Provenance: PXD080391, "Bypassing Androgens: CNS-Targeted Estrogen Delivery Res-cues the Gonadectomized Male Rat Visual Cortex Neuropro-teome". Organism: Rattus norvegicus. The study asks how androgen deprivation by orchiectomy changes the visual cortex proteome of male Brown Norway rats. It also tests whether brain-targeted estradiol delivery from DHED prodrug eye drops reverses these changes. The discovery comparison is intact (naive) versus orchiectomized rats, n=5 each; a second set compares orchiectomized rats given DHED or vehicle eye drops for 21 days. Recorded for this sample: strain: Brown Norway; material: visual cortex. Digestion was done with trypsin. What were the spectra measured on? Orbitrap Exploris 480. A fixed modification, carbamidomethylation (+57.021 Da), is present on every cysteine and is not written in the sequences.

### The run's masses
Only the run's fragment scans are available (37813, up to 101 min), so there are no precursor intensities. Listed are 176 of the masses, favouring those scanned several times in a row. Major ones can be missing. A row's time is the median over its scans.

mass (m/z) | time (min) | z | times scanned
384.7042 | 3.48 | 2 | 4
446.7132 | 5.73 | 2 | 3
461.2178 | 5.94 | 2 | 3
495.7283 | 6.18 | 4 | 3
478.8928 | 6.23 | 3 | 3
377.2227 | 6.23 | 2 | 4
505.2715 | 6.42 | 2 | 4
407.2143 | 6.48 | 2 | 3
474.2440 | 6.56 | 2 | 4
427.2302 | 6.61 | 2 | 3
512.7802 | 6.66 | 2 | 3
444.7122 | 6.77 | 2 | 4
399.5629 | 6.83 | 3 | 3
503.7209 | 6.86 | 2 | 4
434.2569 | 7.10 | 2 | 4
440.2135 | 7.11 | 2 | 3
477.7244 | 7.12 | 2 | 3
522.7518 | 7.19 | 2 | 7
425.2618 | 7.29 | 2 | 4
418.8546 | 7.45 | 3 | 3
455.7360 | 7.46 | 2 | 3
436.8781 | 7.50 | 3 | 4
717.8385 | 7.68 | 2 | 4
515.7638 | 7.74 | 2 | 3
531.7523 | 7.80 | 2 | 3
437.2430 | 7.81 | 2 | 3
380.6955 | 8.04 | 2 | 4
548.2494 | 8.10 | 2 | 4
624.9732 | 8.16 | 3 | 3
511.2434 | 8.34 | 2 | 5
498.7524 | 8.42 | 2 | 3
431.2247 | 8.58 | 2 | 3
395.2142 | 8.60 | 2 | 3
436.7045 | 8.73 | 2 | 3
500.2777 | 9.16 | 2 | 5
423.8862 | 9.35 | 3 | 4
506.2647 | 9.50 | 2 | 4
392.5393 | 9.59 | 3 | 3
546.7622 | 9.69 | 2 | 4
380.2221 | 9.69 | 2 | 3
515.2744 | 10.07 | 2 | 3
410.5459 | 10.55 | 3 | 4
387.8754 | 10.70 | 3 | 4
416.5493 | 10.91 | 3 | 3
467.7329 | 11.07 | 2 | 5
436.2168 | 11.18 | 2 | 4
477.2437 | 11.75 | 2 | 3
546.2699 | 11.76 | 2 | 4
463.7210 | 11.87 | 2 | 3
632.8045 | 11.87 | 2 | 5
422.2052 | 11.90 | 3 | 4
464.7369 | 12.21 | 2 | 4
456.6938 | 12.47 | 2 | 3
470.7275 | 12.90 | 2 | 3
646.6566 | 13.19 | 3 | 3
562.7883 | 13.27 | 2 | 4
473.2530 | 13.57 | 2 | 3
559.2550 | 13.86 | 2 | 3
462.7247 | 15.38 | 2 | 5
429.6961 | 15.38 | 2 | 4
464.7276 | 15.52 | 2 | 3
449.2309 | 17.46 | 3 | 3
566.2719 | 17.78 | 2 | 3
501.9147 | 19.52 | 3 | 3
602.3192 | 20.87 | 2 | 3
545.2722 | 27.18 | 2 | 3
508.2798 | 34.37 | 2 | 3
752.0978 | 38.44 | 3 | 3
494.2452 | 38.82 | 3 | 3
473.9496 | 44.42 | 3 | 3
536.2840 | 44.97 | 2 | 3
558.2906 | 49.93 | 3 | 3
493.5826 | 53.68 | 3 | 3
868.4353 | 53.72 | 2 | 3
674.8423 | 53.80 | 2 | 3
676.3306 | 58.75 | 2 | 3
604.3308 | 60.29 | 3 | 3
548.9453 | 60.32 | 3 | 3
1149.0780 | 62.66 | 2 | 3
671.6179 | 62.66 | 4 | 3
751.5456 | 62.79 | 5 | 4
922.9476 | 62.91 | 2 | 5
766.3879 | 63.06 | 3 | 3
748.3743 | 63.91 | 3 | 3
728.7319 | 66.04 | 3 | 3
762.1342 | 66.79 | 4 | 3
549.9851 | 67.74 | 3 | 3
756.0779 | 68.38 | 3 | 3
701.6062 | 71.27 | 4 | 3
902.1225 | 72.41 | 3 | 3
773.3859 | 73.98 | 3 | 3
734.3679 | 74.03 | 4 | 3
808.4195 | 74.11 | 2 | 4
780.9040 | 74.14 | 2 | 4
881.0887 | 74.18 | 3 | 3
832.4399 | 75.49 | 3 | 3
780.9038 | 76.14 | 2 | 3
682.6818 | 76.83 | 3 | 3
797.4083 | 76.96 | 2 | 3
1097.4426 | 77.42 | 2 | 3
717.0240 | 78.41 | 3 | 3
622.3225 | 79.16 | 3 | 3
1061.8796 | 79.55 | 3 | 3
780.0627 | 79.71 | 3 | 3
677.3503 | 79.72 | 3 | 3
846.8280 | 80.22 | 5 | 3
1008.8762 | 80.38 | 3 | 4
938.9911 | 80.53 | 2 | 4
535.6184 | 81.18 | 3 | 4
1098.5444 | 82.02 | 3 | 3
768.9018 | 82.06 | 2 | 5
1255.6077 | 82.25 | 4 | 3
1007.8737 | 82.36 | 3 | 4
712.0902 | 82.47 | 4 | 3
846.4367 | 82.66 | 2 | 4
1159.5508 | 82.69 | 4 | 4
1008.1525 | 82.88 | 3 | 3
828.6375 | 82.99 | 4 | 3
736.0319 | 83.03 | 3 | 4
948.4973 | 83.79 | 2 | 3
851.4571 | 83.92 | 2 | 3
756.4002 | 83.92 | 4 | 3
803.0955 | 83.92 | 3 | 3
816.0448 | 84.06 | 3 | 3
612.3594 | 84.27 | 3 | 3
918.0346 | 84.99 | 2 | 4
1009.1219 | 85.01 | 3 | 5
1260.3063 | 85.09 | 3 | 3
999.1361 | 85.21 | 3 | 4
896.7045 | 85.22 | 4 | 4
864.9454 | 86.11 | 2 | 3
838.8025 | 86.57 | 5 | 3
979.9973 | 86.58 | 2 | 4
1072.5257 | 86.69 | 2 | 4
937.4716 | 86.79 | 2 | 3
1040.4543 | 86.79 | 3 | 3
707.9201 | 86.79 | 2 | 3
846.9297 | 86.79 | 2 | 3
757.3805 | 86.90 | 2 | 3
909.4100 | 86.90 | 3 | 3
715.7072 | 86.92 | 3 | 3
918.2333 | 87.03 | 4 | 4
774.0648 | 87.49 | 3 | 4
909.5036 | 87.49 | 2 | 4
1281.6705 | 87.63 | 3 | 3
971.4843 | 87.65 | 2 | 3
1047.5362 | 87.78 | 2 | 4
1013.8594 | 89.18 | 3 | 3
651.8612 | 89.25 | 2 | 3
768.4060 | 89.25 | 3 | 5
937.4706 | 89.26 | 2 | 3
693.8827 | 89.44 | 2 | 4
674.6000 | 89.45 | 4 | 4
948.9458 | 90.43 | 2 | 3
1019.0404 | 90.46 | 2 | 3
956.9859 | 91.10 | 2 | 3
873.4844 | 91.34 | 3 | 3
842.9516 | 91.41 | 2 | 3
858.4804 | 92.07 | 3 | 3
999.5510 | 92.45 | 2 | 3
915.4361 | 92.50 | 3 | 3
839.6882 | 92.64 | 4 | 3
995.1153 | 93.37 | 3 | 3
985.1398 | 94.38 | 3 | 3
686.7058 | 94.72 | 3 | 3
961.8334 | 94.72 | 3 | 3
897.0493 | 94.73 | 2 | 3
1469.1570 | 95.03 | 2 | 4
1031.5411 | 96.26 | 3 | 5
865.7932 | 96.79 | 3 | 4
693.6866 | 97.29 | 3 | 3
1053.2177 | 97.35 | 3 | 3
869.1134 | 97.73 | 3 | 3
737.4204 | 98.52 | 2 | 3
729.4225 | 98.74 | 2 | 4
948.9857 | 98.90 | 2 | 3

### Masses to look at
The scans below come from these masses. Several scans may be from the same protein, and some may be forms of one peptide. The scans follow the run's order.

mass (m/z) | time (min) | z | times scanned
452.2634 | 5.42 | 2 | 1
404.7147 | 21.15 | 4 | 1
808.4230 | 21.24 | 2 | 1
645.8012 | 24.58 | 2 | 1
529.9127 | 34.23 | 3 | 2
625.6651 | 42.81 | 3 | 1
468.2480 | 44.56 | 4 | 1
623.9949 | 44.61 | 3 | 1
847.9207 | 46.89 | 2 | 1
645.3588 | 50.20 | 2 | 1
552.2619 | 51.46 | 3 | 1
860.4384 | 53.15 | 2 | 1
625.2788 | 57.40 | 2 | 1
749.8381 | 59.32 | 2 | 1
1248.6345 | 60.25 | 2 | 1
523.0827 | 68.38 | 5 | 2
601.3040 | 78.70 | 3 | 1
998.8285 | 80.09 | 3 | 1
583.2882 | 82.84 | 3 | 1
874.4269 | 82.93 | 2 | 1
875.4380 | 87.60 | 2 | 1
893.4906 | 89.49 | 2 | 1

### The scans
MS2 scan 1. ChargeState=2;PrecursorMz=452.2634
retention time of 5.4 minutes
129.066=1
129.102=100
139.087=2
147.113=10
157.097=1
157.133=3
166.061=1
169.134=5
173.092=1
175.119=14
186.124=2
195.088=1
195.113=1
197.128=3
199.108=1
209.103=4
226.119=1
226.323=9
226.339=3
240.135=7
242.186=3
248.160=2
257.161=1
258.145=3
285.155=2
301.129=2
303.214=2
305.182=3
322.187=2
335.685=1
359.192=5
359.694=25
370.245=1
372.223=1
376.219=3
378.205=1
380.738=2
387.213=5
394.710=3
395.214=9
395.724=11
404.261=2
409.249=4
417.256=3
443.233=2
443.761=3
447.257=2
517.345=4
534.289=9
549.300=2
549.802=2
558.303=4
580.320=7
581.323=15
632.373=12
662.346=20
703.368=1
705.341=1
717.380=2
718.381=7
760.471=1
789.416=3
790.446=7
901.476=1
Peak annotations:
129.102: y1-H2O
662.346: y7
395.724: y8²⁺
147.113: y1
534.289: y6
790.446: y8
387.213: y8-NH3²⁺
359.192: y4-NH3
242.186: b2
305.182: y3
376.219: y4
248.160: y2
447.257: y5
370.245: b3
Top candidate: IKQSAAGTK
Conf.: probable, 90%
Also possible: none
Source protein: ATP-dependent 6-phosphofructokinase (Pfkm, A0A0G2KBC7)
Probably co-isolated: SGKDLTKR, 2+, precursor 452.76. Ions: y1 175.119, y2 303.214, y3 404.261, y4 517.345, y5 632.373, y6 760.471

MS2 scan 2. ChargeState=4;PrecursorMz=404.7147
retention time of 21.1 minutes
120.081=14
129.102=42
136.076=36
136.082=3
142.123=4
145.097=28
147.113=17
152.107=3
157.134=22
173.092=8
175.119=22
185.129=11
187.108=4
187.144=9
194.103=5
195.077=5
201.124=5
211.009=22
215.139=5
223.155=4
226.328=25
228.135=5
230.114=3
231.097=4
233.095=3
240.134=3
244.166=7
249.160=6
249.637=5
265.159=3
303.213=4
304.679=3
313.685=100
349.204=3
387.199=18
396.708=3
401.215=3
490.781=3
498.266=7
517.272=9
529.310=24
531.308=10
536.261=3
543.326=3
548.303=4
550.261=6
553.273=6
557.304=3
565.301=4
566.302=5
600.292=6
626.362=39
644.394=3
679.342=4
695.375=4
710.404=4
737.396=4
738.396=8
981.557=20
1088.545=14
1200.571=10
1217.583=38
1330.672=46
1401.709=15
Peak annotations:
1330.672: y10
1217.583: y9
175.119: y1
1401.709: y11
1088.545: y8
1200.571: y9-NH3
187.144: a2
600.292: y9-H2O²⁺
215.139: b2
303.213: y2
536.261: y8-NH3²⁺
Top candidate: LTALEERENEQKR
Conf.: secure, 99%
Also possible: none
Source protein: Spectrin beta chain, non-erythrocytic 2 (Sptbn2, Q9QWN8)

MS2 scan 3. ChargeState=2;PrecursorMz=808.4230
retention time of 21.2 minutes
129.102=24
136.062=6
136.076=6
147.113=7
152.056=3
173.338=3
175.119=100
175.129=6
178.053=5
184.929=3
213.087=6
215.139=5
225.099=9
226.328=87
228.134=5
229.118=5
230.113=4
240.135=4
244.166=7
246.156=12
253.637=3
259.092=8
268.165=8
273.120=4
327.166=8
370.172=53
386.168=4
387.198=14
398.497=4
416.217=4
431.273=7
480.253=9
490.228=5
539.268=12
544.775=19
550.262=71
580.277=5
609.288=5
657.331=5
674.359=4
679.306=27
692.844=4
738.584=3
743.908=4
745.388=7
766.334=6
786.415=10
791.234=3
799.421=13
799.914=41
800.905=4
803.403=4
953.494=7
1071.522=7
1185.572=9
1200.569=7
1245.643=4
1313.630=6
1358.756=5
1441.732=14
Peak annotations:
175.119: y1
799.914: precursor-NH3²⁺
544.775: y8²⁺
1441.732: b12
799.421: precursor-H2O²⁺
1185.572: b10
480.253: y7²⁺
268.165: b3-H2O
1200.569: y9-NH3
1071.522: y8-NH3
431.273: y3
1313.630: b11
215.139: b2
609.288: y9²⁺
803.403: y6
692.844: y11-NH3²⁺
674.359: y5
Top candidate: LTALEERENEQKR
Conf.: secure, 99%
Also possible: none
Source protein: Spectrin beta chain, non-erythrocytic 2 (Sptbn2, Q9QWN8)

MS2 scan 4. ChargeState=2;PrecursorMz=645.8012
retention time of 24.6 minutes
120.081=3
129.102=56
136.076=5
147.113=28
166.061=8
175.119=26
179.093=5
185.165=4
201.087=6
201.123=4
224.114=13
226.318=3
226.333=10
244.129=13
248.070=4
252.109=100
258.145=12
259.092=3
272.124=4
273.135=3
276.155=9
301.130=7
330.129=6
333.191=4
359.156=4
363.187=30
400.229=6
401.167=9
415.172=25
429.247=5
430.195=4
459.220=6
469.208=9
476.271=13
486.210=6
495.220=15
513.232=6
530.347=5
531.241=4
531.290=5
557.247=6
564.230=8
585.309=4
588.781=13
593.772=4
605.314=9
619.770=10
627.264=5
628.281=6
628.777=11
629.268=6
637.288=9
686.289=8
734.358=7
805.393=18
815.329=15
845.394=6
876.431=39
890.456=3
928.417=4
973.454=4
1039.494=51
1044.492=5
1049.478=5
Peak annotations:
252.109: b2
129.102: y1-H2O
1039.494: y9
876.431: y8
363.187: y3
147.113: y1
415.172: b3
805.393: y7
815.329: b7
476.271: y4
224.114: a2
588.781: y10²⁺
258.145: y2-H2O
401.167: AAEE internal
637.288: precursor-NH3²⁺
605.314: y5
276.155: y2
686.289: b6
564.230: b10-NH3²⁺
734.358: y6
301.130: HY internal
486.210: b4
557.247: b5
330.129: AEE internal
201.087: AE internal
136.076: imm Y
272.124: AAE internal
201.123: IS internal
928.417: b8
259.092: EE internal
273.135: HY-CO internal
Top candidate: NHYAAEEISEK
Conf.: secure, 99%
Also possible: none
Source protein: Spectrin beta chain, non-erythrocytic 2 (Sptbn2, Q9QWN8)

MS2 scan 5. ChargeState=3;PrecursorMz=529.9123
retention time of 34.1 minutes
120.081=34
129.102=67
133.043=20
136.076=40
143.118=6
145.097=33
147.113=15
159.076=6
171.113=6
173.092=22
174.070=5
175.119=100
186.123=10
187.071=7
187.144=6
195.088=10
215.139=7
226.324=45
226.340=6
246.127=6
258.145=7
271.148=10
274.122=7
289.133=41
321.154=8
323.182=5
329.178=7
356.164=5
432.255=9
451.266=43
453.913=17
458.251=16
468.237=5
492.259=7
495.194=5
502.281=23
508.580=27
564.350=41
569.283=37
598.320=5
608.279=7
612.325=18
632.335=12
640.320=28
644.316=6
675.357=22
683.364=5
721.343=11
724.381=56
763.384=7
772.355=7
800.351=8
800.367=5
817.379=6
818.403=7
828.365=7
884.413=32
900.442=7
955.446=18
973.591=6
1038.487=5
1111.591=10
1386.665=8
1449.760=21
Peak annotations:
175.119: y1
724.381: y5
451.266: y3
564.350: y4
136.076: imm Y
569.283: b5-CH4SO
884.413: y6
640.320: b6-CH4SO
508.580: precursor-CH4SO³⁺
133.043: imm C(cam)
955.446: y7
195.088: b2
1386.665: y11-CH4SO
800.351: b7-CH4SO
321.154: y2-NH3
323.182: b3
468.237: b4-H2O
1038.487: y8-CH4SO
Top candidate: HGKYM[Oxidation]ACCLLYR
Conf.: secure, 99%
Also possible: none
Source protein: Tubulin alpha-1A chain (Tuba1a, P68370) (or a close relative)

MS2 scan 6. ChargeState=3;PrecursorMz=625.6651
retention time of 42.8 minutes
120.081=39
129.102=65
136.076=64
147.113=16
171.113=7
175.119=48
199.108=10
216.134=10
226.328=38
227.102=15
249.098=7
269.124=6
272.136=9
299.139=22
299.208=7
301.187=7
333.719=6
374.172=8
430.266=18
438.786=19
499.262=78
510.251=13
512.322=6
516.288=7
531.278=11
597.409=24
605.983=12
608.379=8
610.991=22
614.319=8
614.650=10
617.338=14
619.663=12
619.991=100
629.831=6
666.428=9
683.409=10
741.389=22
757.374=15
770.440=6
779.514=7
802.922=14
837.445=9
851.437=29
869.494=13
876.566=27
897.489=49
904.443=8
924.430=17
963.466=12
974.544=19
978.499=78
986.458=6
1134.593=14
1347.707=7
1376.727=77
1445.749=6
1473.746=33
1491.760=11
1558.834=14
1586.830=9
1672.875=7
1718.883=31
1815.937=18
Peak annotations:
619.991: precursor-NH3³⁺
499.262: b4
978.499: y8
1376.727: y11
136.076: imm Y
897.489: b7
175.119: y1
1473.746: b12
1718.883: y14
851.437: y14-NH3²⁺
741.389: b6
802.922: y13²⁺
617.338: y5
1134.593: y9
1558.834: a13
869.494: a7
619.663: precursor-H2O³⁺
1491.760: y12
199.108: PT internal
272.136: y2-NH3
1586.830: b13
516.288: y4
171.113: PT-CO internal
1445.749: a12
629.831: b10²⁺
Top candidate: RNLDIERPTYTNLNR
Conf.: secure, 99%
Also possible: none
Source protein: Tubulin alpha-1A chain (Tuba1a, P68370) (or a close relative)

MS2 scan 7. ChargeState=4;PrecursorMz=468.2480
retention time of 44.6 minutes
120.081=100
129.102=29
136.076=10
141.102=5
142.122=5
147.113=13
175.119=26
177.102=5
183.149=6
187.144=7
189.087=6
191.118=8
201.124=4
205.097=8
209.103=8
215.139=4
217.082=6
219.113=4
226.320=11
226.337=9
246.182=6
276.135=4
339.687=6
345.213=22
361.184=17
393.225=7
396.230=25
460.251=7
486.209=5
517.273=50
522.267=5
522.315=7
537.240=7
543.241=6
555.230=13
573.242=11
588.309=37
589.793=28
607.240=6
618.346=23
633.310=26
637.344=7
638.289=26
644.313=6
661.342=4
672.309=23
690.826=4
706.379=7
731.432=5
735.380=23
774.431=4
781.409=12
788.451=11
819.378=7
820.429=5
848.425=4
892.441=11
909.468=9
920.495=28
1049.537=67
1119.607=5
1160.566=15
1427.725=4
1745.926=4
Peak annotations:
129.102: y1-H2O
618.346: y5
147.113: y1
781.409: y6
892.441: y7-NH3
136.076: imm Y
909.468: y7
187.144: a2
246.182: y2
1119.607: y9
820.429: a8
215.139: b2
1427.725: y12
848.425: b8
Top candidate: LTDIHGNPLQYDKEVK
Conf.: probable, 90%
Also possible: none
Source protein: 3'(2'),5'-bisphosphate nucleotidase 1 (Bpnt1, Q9Z1N4)
Probably co-isolated: M[Oxidation]KDTDSEEEIREAFR, 4+, precursor 468.72. Ions: y1 175.119, y3 393.225, y4 522.267, b5 607.240, y7 920.495, y8 1049.537

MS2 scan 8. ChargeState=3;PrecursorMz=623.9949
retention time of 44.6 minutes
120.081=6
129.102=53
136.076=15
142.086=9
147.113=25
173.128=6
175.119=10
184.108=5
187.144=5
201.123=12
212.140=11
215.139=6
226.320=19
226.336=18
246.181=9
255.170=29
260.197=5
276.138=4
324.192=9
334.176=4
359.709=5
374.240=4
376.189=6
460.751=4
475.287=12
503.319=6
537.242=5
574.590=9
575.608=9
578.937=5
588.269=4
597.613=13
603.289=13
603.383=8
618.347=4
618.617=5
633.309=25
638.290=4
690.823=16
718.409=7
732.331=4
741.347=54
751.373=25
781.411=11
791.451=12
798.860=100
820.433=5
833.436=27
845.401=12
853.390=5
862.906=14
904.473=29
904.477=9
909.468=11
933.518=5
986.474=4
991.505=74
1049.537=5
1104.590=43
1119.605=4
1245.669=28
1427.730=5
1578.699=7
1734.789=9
The same neutral mass as scan 7, in a different charge state and at about the same time. Shared peaks include that scan's b2, y1, y2, y5, y6, y7, y9 and y12.
Peak annotations:
129.102: y1-H2O
147.113: y1
751.373: b7
136.076: imm Y
781.411: y6
909.468: y7
246.181: y2
376.189: b7²⁺
215.139: b2
503.319: y4
187.144: a2
1427.730: y12
618.347: y5
1119.605: y9
Top candidate: LTDIHGNPLQYDKEVK
Conf.: probable, 90%
Also possible: none
Source protein: 3'(2'),5'-bisphosphate nucleotidase 1 (Bpnt1, Q9Z1N4)

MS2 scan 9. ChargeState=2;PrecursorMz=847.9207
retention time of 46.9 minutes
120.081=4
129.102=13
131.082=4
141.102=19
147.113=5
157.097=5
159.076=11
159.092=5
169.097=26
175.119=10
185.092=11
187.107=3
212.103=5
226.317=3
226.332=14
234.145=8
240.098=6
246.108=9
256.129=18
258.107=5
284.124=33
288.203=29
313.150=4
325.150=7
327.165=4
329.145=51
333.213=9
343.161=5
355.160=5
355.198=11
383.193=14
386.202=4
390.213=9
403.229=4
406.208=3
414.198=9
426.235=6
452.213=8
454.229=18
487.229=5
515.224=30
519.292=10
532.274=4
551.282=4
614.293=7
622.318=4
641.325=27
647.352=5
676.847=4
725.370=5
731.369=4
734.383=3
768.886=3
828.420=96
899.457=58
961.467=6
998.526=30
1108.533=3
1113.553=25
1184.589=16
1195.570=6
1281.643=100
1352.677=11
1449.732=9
Peak annotations:
1281.643: y12
828.420: y7
899.457: y8
329.145: AQE internal
284.124: PAD internal
998.526: y9
288.203: y2
641.325: y12²⁺
169.097: PA internal
1113.553: y10
141.102: PA-CO internal
256.129: ASP internal
454.229: PADVA internal
1184.589: y11
383.193: PADV internal
1352.677: y13
185.092: SP internal
159.076: b2
175.119: y1
246.108: b3
414.198: b5
1449.732: y14
452.213: PAPAD internal
325.150: b4-H2O
240.098: QE-H2O internal
725.370: y14²⁺
343.161: b4
355.160: APAD internal
157.097: SP-CO internal
258.107: QE internal
386.202: y3-NH3
551.282: PAPADV internal
532.274: y4
131.082: a2
676.847: y13²⁺
403.229: y3
327.165: ASPA internal
731.369: y6
768.886: y15²⁺
Top candidate: SASPAPADVAPAQEDLR
Conf.: secure, 99%
Also possible: none
Source protein: Ras GTPase-activating protein-binding protein 1 (G3bp1, D3ZYS7)

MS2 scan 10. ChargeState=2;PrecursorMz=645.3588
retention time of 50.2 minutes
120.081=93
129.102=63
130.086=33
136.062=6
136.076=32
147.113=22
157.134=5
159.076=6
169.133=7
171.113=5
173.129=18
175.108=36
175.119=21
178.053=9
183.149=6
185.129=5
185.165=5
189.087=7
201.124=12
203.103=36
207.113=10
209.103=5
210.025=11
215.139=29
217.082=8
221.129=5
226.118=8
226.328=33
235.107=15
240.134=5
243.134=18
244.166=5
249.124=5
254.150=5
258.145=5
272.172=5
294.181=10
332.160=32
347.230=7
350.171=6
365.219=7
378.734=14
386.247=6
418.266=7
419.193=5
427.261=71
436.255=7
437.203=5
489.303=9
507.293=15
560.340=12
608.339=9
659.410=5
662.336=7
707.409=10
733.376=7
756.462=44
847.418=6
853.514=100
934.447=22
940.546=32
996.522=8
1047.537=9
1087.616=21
Peak annotations:
853.514: y9
120.081: imm F
427.261: y9²⁺
129.102: y1-H2O
756.462: y8
175.108: a2
203.103: b2
130.086: y1-NH3
940.546: y10
332.160: b3-H2O
147.113: y1
1087.616: y11
173.129: TV-CO internal
235.107: FS internal
507.293: PPVAAA internal
378.734: y8²⁺
560.340: y6
201.124: TV internal
294.181: PPV internal
207.113: FS-CO internal
489.303: y5
418.266: y4
365.219: PPVA internal
347.230: y3
436.255: PPVAA internal
350.171: b3
171.113: VA internal
419.193: b4-H2O
659.410: y7
221.129: TF-CO internal
249.124: TF internal
437.203: b4
Top candidate: TTFSPPVAAATVK
Conf.: secure, 99%
Also possible: none
Source protein: RAP1 GTPase activating protein 2 (Rap1gap2, A0A8I6AMZ1)
Probably co-isolated: ELISNASDALEK, 2+, precursor 645.33. Ions: b2 243.134, y6 662.336, y7 733.376, y8 847.418, y9 934.447, y10 1047.537

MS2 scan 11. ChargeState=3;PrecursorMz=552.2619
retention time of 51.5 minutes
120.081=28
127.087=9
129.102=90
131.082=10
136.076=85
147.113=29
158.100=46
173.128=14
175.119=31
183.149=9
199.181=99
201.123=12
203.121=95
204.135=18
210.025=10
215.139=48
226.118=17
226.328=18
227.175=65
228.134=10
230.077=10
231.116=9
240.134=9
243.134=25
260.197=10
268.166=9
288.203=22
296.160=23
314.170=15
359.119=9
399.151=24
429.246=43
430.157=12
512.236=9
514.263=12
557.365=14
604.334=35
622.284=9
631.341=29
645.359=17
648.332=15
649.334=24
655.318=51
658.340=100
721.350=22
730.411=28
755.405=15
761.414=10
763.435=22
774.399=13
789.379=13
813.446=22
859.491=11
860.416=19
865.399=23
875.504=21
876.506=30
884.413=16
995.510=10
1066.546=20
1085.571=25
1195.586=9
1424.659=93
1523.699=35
Peak annotations:
203.121: a2
1424.659: y11
136.076: imm Y
655.318: y10²⁺
604.334: y4
175.119: y1
865.399: y6-NH3
1066.546: y8
430.157: DNEA internal
995.510: y7
1195.586: y9
359.119: DNE internal
231.116: b2
Top candidate: MVDNEAIYDICRR
Conf.: secure, 99%
Also possible: none
Source protein: Tubulin alpha-1A chain (Tuba1a, P68370) (or a close relative)
Probably co-isolated: ELAMPGEDLK, 2+, precursor 551.78. Ions: y1 147.113, b2 243.134, y2 260.197, b3 314.170, y6 658.340, y7 789.379, y8 860.416

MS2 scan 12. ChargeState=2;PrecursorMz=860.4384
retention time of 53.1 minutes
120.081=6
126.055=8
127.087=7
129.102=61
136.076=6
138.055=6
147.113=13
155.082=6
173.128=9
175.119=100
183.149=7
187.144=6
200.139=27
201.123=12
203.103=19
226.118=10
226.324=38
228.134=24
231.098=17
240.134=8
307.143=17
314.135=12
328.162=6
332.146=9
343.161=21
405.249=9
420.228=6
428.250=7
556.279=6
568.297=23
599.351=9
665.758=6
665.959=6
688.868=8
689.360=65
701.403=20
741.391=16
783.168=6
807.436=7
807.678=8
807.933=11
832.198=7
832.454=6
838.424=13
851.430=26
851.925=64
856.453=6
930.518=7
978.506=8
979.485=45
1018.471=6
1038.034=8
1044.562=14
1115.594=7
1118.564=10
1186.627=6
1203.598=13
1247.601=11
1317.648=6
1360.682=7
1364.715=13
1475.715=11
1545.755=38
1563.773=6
Peak annotations:
175.119: y1
689.360: y11²⁺
851.925: precursor-NH3²⁺
979.485: y8
1545.755: b13
200.139: a2
851.430: precursor-H2O²⁺
228.134: b2
568.297: y9²⁺
343.161: b3
741.391: b6
1203.598: b10
1247.601: y10-NH3
1475.715: y12-NH3
1118.564: y9-NH3
1360.682: y11-NH3
136.076: imm Y
1317.648: b11
Top candidate: NLDIERPTYTNLN[Deamidated]R
Conf.: secure, 99%
Also possible: none
Source protein: Tubulin alpha-1A chain (Tuba1a, P68370) (or a close relative)

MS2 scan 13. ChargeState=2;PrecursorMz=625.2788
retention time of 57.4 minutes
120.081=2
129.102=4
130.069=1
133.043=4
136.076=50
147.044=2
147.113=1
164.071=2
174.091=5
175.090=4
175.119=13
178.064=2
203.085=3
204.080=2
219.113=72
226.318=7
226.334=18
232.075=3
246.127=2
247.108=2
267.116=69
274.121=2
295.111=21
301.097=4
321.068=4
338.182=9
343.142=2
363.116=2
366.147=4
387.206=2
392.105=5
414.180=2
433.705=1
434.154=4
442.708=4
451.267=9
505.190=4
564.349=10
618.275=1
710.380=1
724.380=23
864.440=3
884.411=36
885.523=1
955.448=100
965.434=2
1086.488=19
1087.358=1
Relative to scan 5, the neutral mass is about 338.17 Da lighter. Recurring here: that scan's y1, y3, y4, y5, y6 and y7.
Peak annotations:
955.448: y7
267.116: a2
136.076: imm Y
884.411: y6
724.380: y5
295.111: b2
1086.488: y8
175.119: y1
564.349: y4
338.182: y2
451.267: y3
392.105: ACC internal
434.154: CCL internal
442.708: y6²⁺
505.190: ACCL internal
133.043: imm C(cam)
175.090: MA-CO internal
321.068: CC internal
366.147: b3
232.075: AC internal
203.085: MA internal
387.206: CLL internal
204.080: AC-CO internal
274.121: CL internal
246.127: CL-CO internal
363.116: MAC internal
Top candidate: YMACCLLYR
Conf.: secure, 99%
Also possible: none
Source protein: Tubulin alpha-1A chain (Tuba1a, P68370) (or a close relative)

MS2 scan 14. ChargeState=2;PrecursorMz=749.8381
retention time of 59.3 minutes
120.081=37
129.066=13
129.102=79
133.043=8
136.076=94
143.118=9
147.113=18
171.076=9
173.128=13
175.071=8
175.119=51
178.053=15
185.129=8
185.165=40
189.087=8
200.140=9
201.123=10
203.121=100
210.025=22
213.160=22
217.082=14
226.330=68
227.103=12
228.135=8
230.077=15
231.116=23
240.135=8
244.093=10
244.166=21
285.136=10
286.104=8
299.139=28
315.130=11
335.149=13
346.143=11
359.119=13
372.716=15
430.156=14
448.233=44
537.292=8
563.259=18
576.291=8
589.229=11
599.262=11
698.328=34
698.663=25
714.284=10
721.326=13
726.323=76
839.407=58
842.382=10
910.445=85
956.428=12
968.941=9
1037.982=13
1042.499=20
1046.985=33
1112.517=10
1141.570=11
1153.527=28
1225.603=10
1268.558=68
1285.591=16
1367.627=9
Against scan 11, the neutral mass is about 156.10 Da lighter. The peaks in common include scan 11's b2 and y1. Moved by the same mass: scan 11's y4 to 448.233 (y3 here), y7 to 839.407 (y6 here), y8 to 910.445 (y7 here), y11 to 1268.558 (y10 here).
Peak annotations:
203.121: a2
136.076: imm Y
910.445: y7
726.323: y5
1268.558: y10
839.407: y6
175.119: y1
448.233: y3
1153.527: y9
231.116: b2
563.259: y4
230.077: DN internal
430.156: DNEA internal
359.119: DNE internal
335.149: y2
346.143: b3
589.229: b5
315.130: NEA internal
244.093: NE internal
1367.627: y11
133.043: imm C(cam)
185.129: AI internal
Top candidate: MVDNEAIYDICR
Conf.: secure, 99%
Also possible: none
Source protein: Tubulin alpha-1A chain (Tuba1a, P68370) (or a close relative)

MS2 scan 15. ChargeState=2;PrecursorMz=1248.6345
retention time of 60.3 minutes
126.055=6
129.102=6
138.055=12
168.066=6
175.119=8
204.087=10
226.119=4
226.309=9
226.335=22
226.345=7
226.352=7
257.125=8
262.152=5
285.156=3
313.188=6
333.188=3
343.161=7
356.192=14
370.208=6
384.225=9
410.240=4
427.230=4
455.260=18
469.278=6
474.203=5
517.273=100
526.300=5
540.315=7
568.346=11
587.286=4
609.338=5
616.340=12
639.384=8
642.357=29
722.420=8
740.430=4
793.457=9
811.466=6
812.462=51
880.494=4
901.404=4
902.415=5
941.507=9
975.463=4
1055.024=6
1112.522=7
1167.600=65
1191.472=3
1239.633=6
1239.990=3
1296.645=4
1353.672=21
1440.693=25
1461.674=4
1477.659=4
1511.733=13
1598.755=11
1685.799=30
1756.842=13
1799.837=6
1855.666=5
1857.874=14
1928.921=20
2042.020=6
Peak annotations:
517.273: y5
1167.600: y11
812.462: y8
1685.799: y17
1440.693: y14
1353.672: y13
1928.921: y20
455.260: b5
356.192: VNAA internal
1857.874: y19
1511.733: y15
1756.842: y18
616.340: y6
568.346: b6
1598.755: y16
793.457: b9-H2O
941.507: y9
384.225: b4
639.384: b7
722.420: b8-H2O
257.125: NAA internal
175.119: y1
343.161: PSAS internal
313.188: b3
2042.020: y21
811.466: b9
1239.633: precursor-H2O²⁺
370.208: NAAI internal
262.152: y2
880.494: b10-H2O
1296.645: y12
740.430: b8
285.156: VNA internal
333.188: y3
Top candidate: VVNAAIATASSASGEPEEPVVPSASR
Conf.: secure, 99%
Also possible: none
Source protein: Spectrin beta chain, non-erythrocytic 2 (Sptbn2, Q9QWN8)
Probably co-isolated: ASETEENGSDSFMHSMDPQLER, 2+, precursor 1249.02. Ions: y5 642.357, y8 975.463, y9 1112.522, y12 1477.659, b17 1855.666

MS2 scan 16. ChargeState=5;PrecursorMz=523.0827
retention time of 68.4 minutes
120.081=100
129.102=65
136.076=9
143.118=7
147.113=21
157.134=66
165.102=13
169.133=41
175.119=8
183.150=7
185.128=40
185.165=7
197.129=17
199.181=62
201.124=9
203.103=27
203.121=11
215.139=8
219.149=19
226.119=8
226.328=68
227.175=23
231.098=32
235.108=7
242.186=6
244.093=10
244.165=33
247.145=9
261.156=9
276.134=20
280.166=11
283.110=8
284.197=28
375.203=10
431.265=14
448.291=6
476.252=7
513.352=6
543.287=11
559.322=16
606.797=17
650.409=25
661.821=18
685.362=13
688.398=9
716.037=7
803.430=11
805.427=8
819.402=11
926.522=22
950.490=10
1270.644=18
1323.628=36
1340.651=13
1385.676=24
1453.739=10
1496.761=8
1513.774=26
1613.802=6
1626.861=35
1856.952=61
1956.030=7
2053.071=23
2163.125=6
Peak annotations:
120.081: imm F
157.134: a2
129.102: y1-H2O
1856.952: y15
169.133: PV-CO internal
185.128: b2
1626.861: y13
244.165: y2
231.098: TE internal
284.197: b3
203.103: TE-CO internal
1513.774: y12
650.409: y5
1385.676: y11
2053.071: y17
926.522: y7
147.113: y1
276.134: FQ internal
219.149: VF-CO internal
1270.644: y10
197.129: PV internal
559.322: b5
431.265: b4
244.093: DQ internal
375.203: VFQ internal
247.145: VF internal
201.124: VT internal
226.119: QP internal
805.427: y13-NH3²⁺
1496.761: y12-NH3
1956.030: y16
513.352: y4
242.186: LK internal
2163.125: y18-H2O
Top candidate: ALVFQPVTELKDQTDFEHRIPK
Conf.: secure, 99%
Also possible: none
Source protein: ATP-dependent 6-phosphofructokinase (Pfkm, A0A0G2KBC7)

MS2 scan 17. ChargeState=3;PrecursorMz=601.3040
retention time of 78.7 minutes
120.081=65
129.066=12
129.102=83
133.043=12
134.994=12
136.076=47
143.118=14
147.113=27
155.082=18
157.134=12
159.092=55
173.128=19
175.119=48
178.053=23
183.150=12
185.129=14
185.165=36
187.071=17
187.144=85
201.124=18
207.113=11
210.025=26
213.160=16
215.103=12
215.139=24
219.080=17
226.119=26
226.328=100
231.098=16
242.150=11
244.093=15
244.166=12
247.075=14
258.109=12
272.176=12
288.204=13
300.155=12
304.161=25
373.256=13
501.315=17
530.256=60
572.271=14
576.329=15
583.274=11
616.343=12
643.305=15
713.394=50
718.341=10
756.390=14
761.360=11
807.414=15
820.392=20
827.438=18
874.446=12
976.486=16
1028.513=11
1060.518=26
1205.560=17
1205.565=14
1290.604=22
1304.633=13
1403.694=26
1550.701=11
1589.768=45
Peak annotations:
713.394: y6
175.119: y1
185.165: a2
827.438: y7
501.315: y4
213.160: b2
288.204: y2
616.343: y5
133.043: imm C(cam)
Top candidate: LVTDCIAAMNPDNVLR
Conf.: probable, 90%
Also possible: none
Source protein: 3'(2'),5'-bisphosphate nucleotidase 1 (Bpnt1, Q9Z1N4)
Probably co-isolated: TLWLFDINRDPEER, 3+, precursor 601.97. Ions: b2 215.139, y2 304.161, y4 530.256, y8 1028.513, y10 1290.604, y11 1403.694, y12 1589.768

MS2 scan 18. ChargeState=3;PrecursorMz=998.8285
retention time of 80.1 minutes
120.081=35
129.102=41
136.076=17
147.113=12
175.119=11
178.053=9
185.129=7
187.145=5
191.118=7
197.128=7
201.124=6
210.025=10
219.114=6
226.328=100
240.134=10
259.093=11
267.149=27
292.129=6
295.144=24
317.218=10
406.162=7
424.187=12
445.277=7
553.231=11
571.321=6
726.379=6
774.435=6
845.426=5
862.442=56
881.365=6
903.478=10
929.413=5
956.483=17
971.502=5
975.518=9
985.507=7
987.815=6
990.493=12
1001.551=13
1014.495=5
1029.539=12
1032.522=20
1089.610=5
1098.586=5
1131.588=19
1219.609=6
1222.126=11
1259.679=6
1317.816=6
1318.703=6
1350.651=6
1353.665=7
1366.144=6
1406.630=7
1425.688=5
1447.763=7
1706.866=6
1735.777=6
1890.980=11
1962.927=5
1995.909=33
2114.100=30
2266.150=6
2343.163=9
Peak annotations:
129.102: y1-H2O
120.081: imm F
2114.100: y19
267.149: a2
295.144: b2
1032.522: y9
1131.588: y10
147.113: y1
424.187: b3
553.231: b4
903.478: y8
317.218: y3
2343.163: y21
445.277: y4
1406.630: b12
406.162: FEE internal
774.435: y7
1259.679: y11
1350.651: y24²⁺
881.365: b7
1735.777: b15
1962.927: b17
Top candidate: FFEEVNDPAKNDSLEKVEEDTLQGLK
Conf.: secure, 99%
Also possible: none
Source protein: Very long-chain specific acyl-CoA dehydrogenase, mitochondrial (Acadvl, P45953)

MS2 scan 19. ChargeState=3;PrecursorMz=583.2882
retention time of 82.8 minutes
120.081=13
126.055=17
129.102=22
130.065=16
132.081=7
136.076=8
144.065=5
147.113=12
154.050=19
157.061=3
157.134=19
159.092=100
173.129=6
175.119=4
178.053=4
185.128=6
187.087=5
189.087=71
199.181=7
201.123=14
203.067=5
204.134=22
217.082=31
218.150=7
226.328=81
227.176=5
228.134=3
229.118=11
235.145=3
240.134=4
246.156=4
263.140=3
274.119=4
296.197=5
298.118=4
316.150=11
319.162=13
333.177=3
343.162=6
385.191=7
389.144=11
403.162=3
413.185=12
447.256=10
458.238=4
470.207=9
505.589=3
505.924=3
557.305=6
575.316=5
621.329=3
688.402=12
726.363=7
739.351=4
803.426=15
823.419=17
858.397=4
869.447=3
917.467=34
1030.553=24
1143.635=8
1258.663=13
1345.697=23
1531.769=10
Peak annotations:
159.092: imm W
189.087: a2
917.467: y8
217.082: b2
1030.553: y9
1345.697: y12
129.102: y1-H2O
204.134: y2
803.426: y7
201.123: DL-CO internal
319.162: y3
1258.663: y11
688.402: y6
147.113: y1
229.118: DL internal
316.150: SDL internal
389.144: WSD internal
447.256: y4
1531.769: y13
1143.635: y10
199.181: LL-CO internal
557.305: y5-H2O
343.162: LND internal
203.067: SD internal
575.316: y5
227.176: LL internal
274.119: WS internal
403.162: b3
228.134: LN internal
621.329: y11-NH3²⁺
Top candidate: SEWSDLLNDLQKDGK
Conf.: secure, 99%
Also possible: none
Source protein: ATP-dependent 6-phosphofructokinase (Pfkm, A0A0G2KBC7)

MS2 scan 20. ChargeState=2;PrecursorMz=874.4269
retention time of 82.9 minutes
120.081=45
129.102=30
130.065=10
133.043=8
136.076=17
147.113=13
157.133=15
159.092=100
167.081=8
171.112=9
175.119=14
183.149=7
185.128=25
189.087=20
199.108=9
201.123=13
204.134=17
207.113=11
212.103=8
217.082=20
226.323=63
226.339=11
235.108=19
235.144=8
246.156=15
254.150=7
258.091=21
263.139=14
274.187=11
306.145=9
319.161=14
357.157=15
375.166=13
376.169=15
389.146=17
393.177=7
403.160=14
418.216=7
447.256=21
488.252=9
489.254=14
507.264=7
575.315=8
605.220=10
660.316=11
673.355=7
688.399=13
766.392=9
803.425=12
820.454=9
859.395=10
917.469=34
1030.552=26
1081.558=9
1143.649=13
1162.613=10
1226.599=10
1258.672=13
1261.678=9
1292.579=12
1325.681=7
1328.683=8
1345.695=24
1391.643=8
The same neutral mass as scan 19, in a different charge state and at about the same time. Recurring here: that scan's y4, y5, y6, y7, y8, y9, y11 and y12.
Peak annotations:
159.092: imm W
917.469: y8
129.102: y1-H2O
1030.552: y9
1345.695: y12
447.256: y4
189.087: a2
217.082: b2
204.134: y2
389.146: WSD internal
319.161: y3
403.160: b3
147.113: y1
375.166: a3
1258.672: y11
688.399: y6
803.425: y7
605.220: b5
766.392: y13²⁺
575.315: y5
673.355: y12²⁺
507.264: y9-NH3²⁺
Top candidate: SEWSDLLNDLQKDGK
Conf.: secure, 99%
Also possible: none
Source protein: ATP-dependent 6-phosphofructokinase (Pfkm, A0A0G2KBC7)

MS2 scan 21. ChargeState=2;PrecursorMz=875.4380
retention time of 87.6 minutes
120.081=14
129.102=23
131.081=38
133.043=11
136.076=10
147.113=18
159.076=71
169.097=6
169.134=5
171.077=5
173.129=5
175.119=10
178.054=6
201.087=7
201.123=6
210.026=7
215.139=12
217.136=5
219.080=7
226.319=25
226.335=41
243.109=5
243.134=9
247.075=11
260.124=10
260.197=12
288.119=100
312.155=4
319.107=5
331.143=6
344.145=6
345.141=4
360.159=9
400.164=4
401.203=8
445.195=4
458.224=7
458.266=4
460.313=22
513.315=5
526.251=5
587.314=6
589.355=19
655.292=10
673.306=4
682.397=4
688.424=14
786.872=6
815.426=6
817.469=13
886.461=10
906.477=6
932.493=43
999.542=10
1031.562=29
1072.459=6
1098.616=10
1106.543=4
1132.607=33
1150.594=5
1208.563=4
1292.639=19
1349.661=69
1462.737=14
Peak annotations:
288.119: b3
159.076: b2
1349.661: y12
932.493: y8
131.081: a2
1132.607: y10
1031.562: y9
129.102: y1-H2O
460.313: y4
589.355: y5
1292.639: y11
147.113: y1
688.424: y6
1462.737: y13
817.469: y7
215.139: EL-CO internal
260.197: y2
133.043: imm C(cam)
260.124: a3
243.134: EL internal
401.203: b4
201.087: AE internal
458.224: b5
201.123: TV internal
344.145: VDE internal
331.143: LGC internal
173.129: TV-CO internal
319.107: GCT internal
445.195: TVDE internal
Top candidate: SAELGCTVDEVESLIK
Conf.: probable, 90%
Also possible: none
Source protein: Spectrin beta chain, non-erythrocytic 2 (Sptbn2, Q9QWN8)
Probably co-isolated: DMLYQVLAVEEPSVR, 2+, precursor 874.95. Ions: y1 175.119, b2 247.075, b3 360.159, y5 587.314, y7 815.426, y8 886.461, y9 999.542, y10 1098.616

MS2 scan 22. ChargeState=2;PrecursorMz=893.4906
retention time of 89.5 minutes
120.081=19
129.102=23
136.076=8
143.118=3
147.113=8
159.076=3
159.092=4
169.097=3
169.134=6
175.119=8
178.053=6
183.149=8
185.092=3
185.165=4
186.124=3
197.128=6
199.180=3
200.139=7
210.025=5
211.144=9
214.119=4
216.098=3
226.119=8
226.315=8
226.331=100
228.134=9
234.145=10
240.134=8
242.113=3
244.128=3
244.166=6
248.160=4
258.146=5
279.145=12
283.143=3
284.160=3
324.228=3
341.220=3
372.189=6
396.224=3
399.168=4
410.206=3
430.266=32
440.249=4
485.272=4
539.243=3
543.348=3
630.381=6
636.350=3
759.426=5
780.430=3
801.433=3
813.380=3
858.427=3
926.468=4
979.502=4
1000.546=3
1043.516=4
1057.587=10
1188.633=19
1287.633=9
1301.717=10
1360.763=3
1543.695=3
Peak annotations:
430.266: y4
129.102: y1-H2O
1188.633: y11
234.145: y2
1301.717: y12
1057.587: y10
147.113: y1
240.134: b3-H2O
630.381: y6
372.189: b4
759.426: y7
258.146: b3
485.272: b5
159.076: b2
543.348: y5
341.220: NLL internal
284.160: PVS internal
Top candidate: ASVNLLMANLESLPVSK
Conf.: secure, 99%
Also possible: none
Source protein: a variant or close relative of Calcium-dependent secretion activator 1 (Cadps, Q62717)

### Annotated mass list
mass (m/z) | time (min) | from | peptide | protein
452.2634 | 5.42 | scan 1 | IKQSAAGTK | Pfkm
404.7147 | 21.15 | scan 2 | LTALEERENEQKR | Sptbn2
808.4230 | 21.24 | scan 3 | LTALEERENEQKR | Sptbn2
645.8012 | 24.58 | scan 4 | NHYAAEEISEK | Sptbn2
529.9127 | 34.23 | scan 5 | HGKYM[Oxidation]ACCLLYR | Tuba1a (or a close relative)
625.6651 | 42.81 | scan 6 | RNLDIERPTYTNLNR | Tuba1a (or a close relative)
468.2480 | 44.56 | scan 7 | LTDIHGNPLQYDKEVK | Bpnt1
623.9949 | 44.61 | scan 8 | LTDIHGNPLQYDKEVK | Bpnt1
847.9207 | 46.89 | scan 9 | SASPAPADVAPAQEDLR | G3bp1
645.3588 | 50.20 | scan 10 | TTFSPPVAAATVK | Rap1gap2
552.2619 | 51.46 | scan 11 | MVDNEAIYDICRR | Tuba1a (or a close relative)
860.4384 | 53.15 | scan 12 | NLDIERPTYTNLN[Deamidated]R | Tuba1a (or a close relative)
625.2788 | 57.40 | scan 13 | YMACCLLYR | Tuba1a (or a close relative)
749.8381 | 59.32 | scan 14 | MVDNEAIYDICR | Tuba1a (or a close relative)
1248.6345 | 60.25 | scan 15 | VVNAAIATASSASGEPEEPVVPSASR | Sptbn2
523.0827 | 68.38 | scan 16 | ALVFQPVTELKDQTDFEHRIPK | Pfkm
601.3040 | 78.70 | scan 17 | LVTDCIAAMNPDNVLR | Bpnt1
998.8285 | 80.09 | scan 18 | FFEEVNDPAKNDSLEKVEEDTLQGLK | Acadvl
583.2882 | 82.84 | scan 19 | SEWSDLLNDLQKDGK | Pfkm
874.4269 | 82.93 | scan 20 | SEWSDLLNDLQKDGK | Pfkm
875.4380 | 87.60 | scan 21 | SAELGCTVDEVESLIK | Sptbn2
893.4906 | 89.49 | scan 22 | ASVNLLMANLESLPVSK | a variant or close relative of Cadps

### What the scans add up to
- Scans 1, 16, 19 and 20: 3 peptides of ATP-dependent 6-phosphofructokinase (Pfkm, A0A0G2KBC7). These scans cover residues 201-215, 627-635 and 788-809 of its 851 residues.
- Scans 2, 3, 4, 15 and 21: 4 peptides of Spectrin beta chain, non-erythrocytic 2 (Sptbn2, Q9QWN8). These scans cover residues 1977-1987, 2038-2053, 2075-2087 and 2322-2347 of its 2388 residues.
- Scans 5, 6, 11, 12, 13 and 14: 6 peptides of Tubulin alpha-1A chain (Tuba1a, P68370). These scans cover residues 203-229 and 309-320 of its 451 residues. Each could also come from a close relative.
- Scans 7, 8 and 17: 2 peptides of 3'(2'),5'-bisphosphate nucleotidase 1 (Bpnt1, Q9Z1N4). These scans cover residues 202-217 and 262-277 of its 308 residues.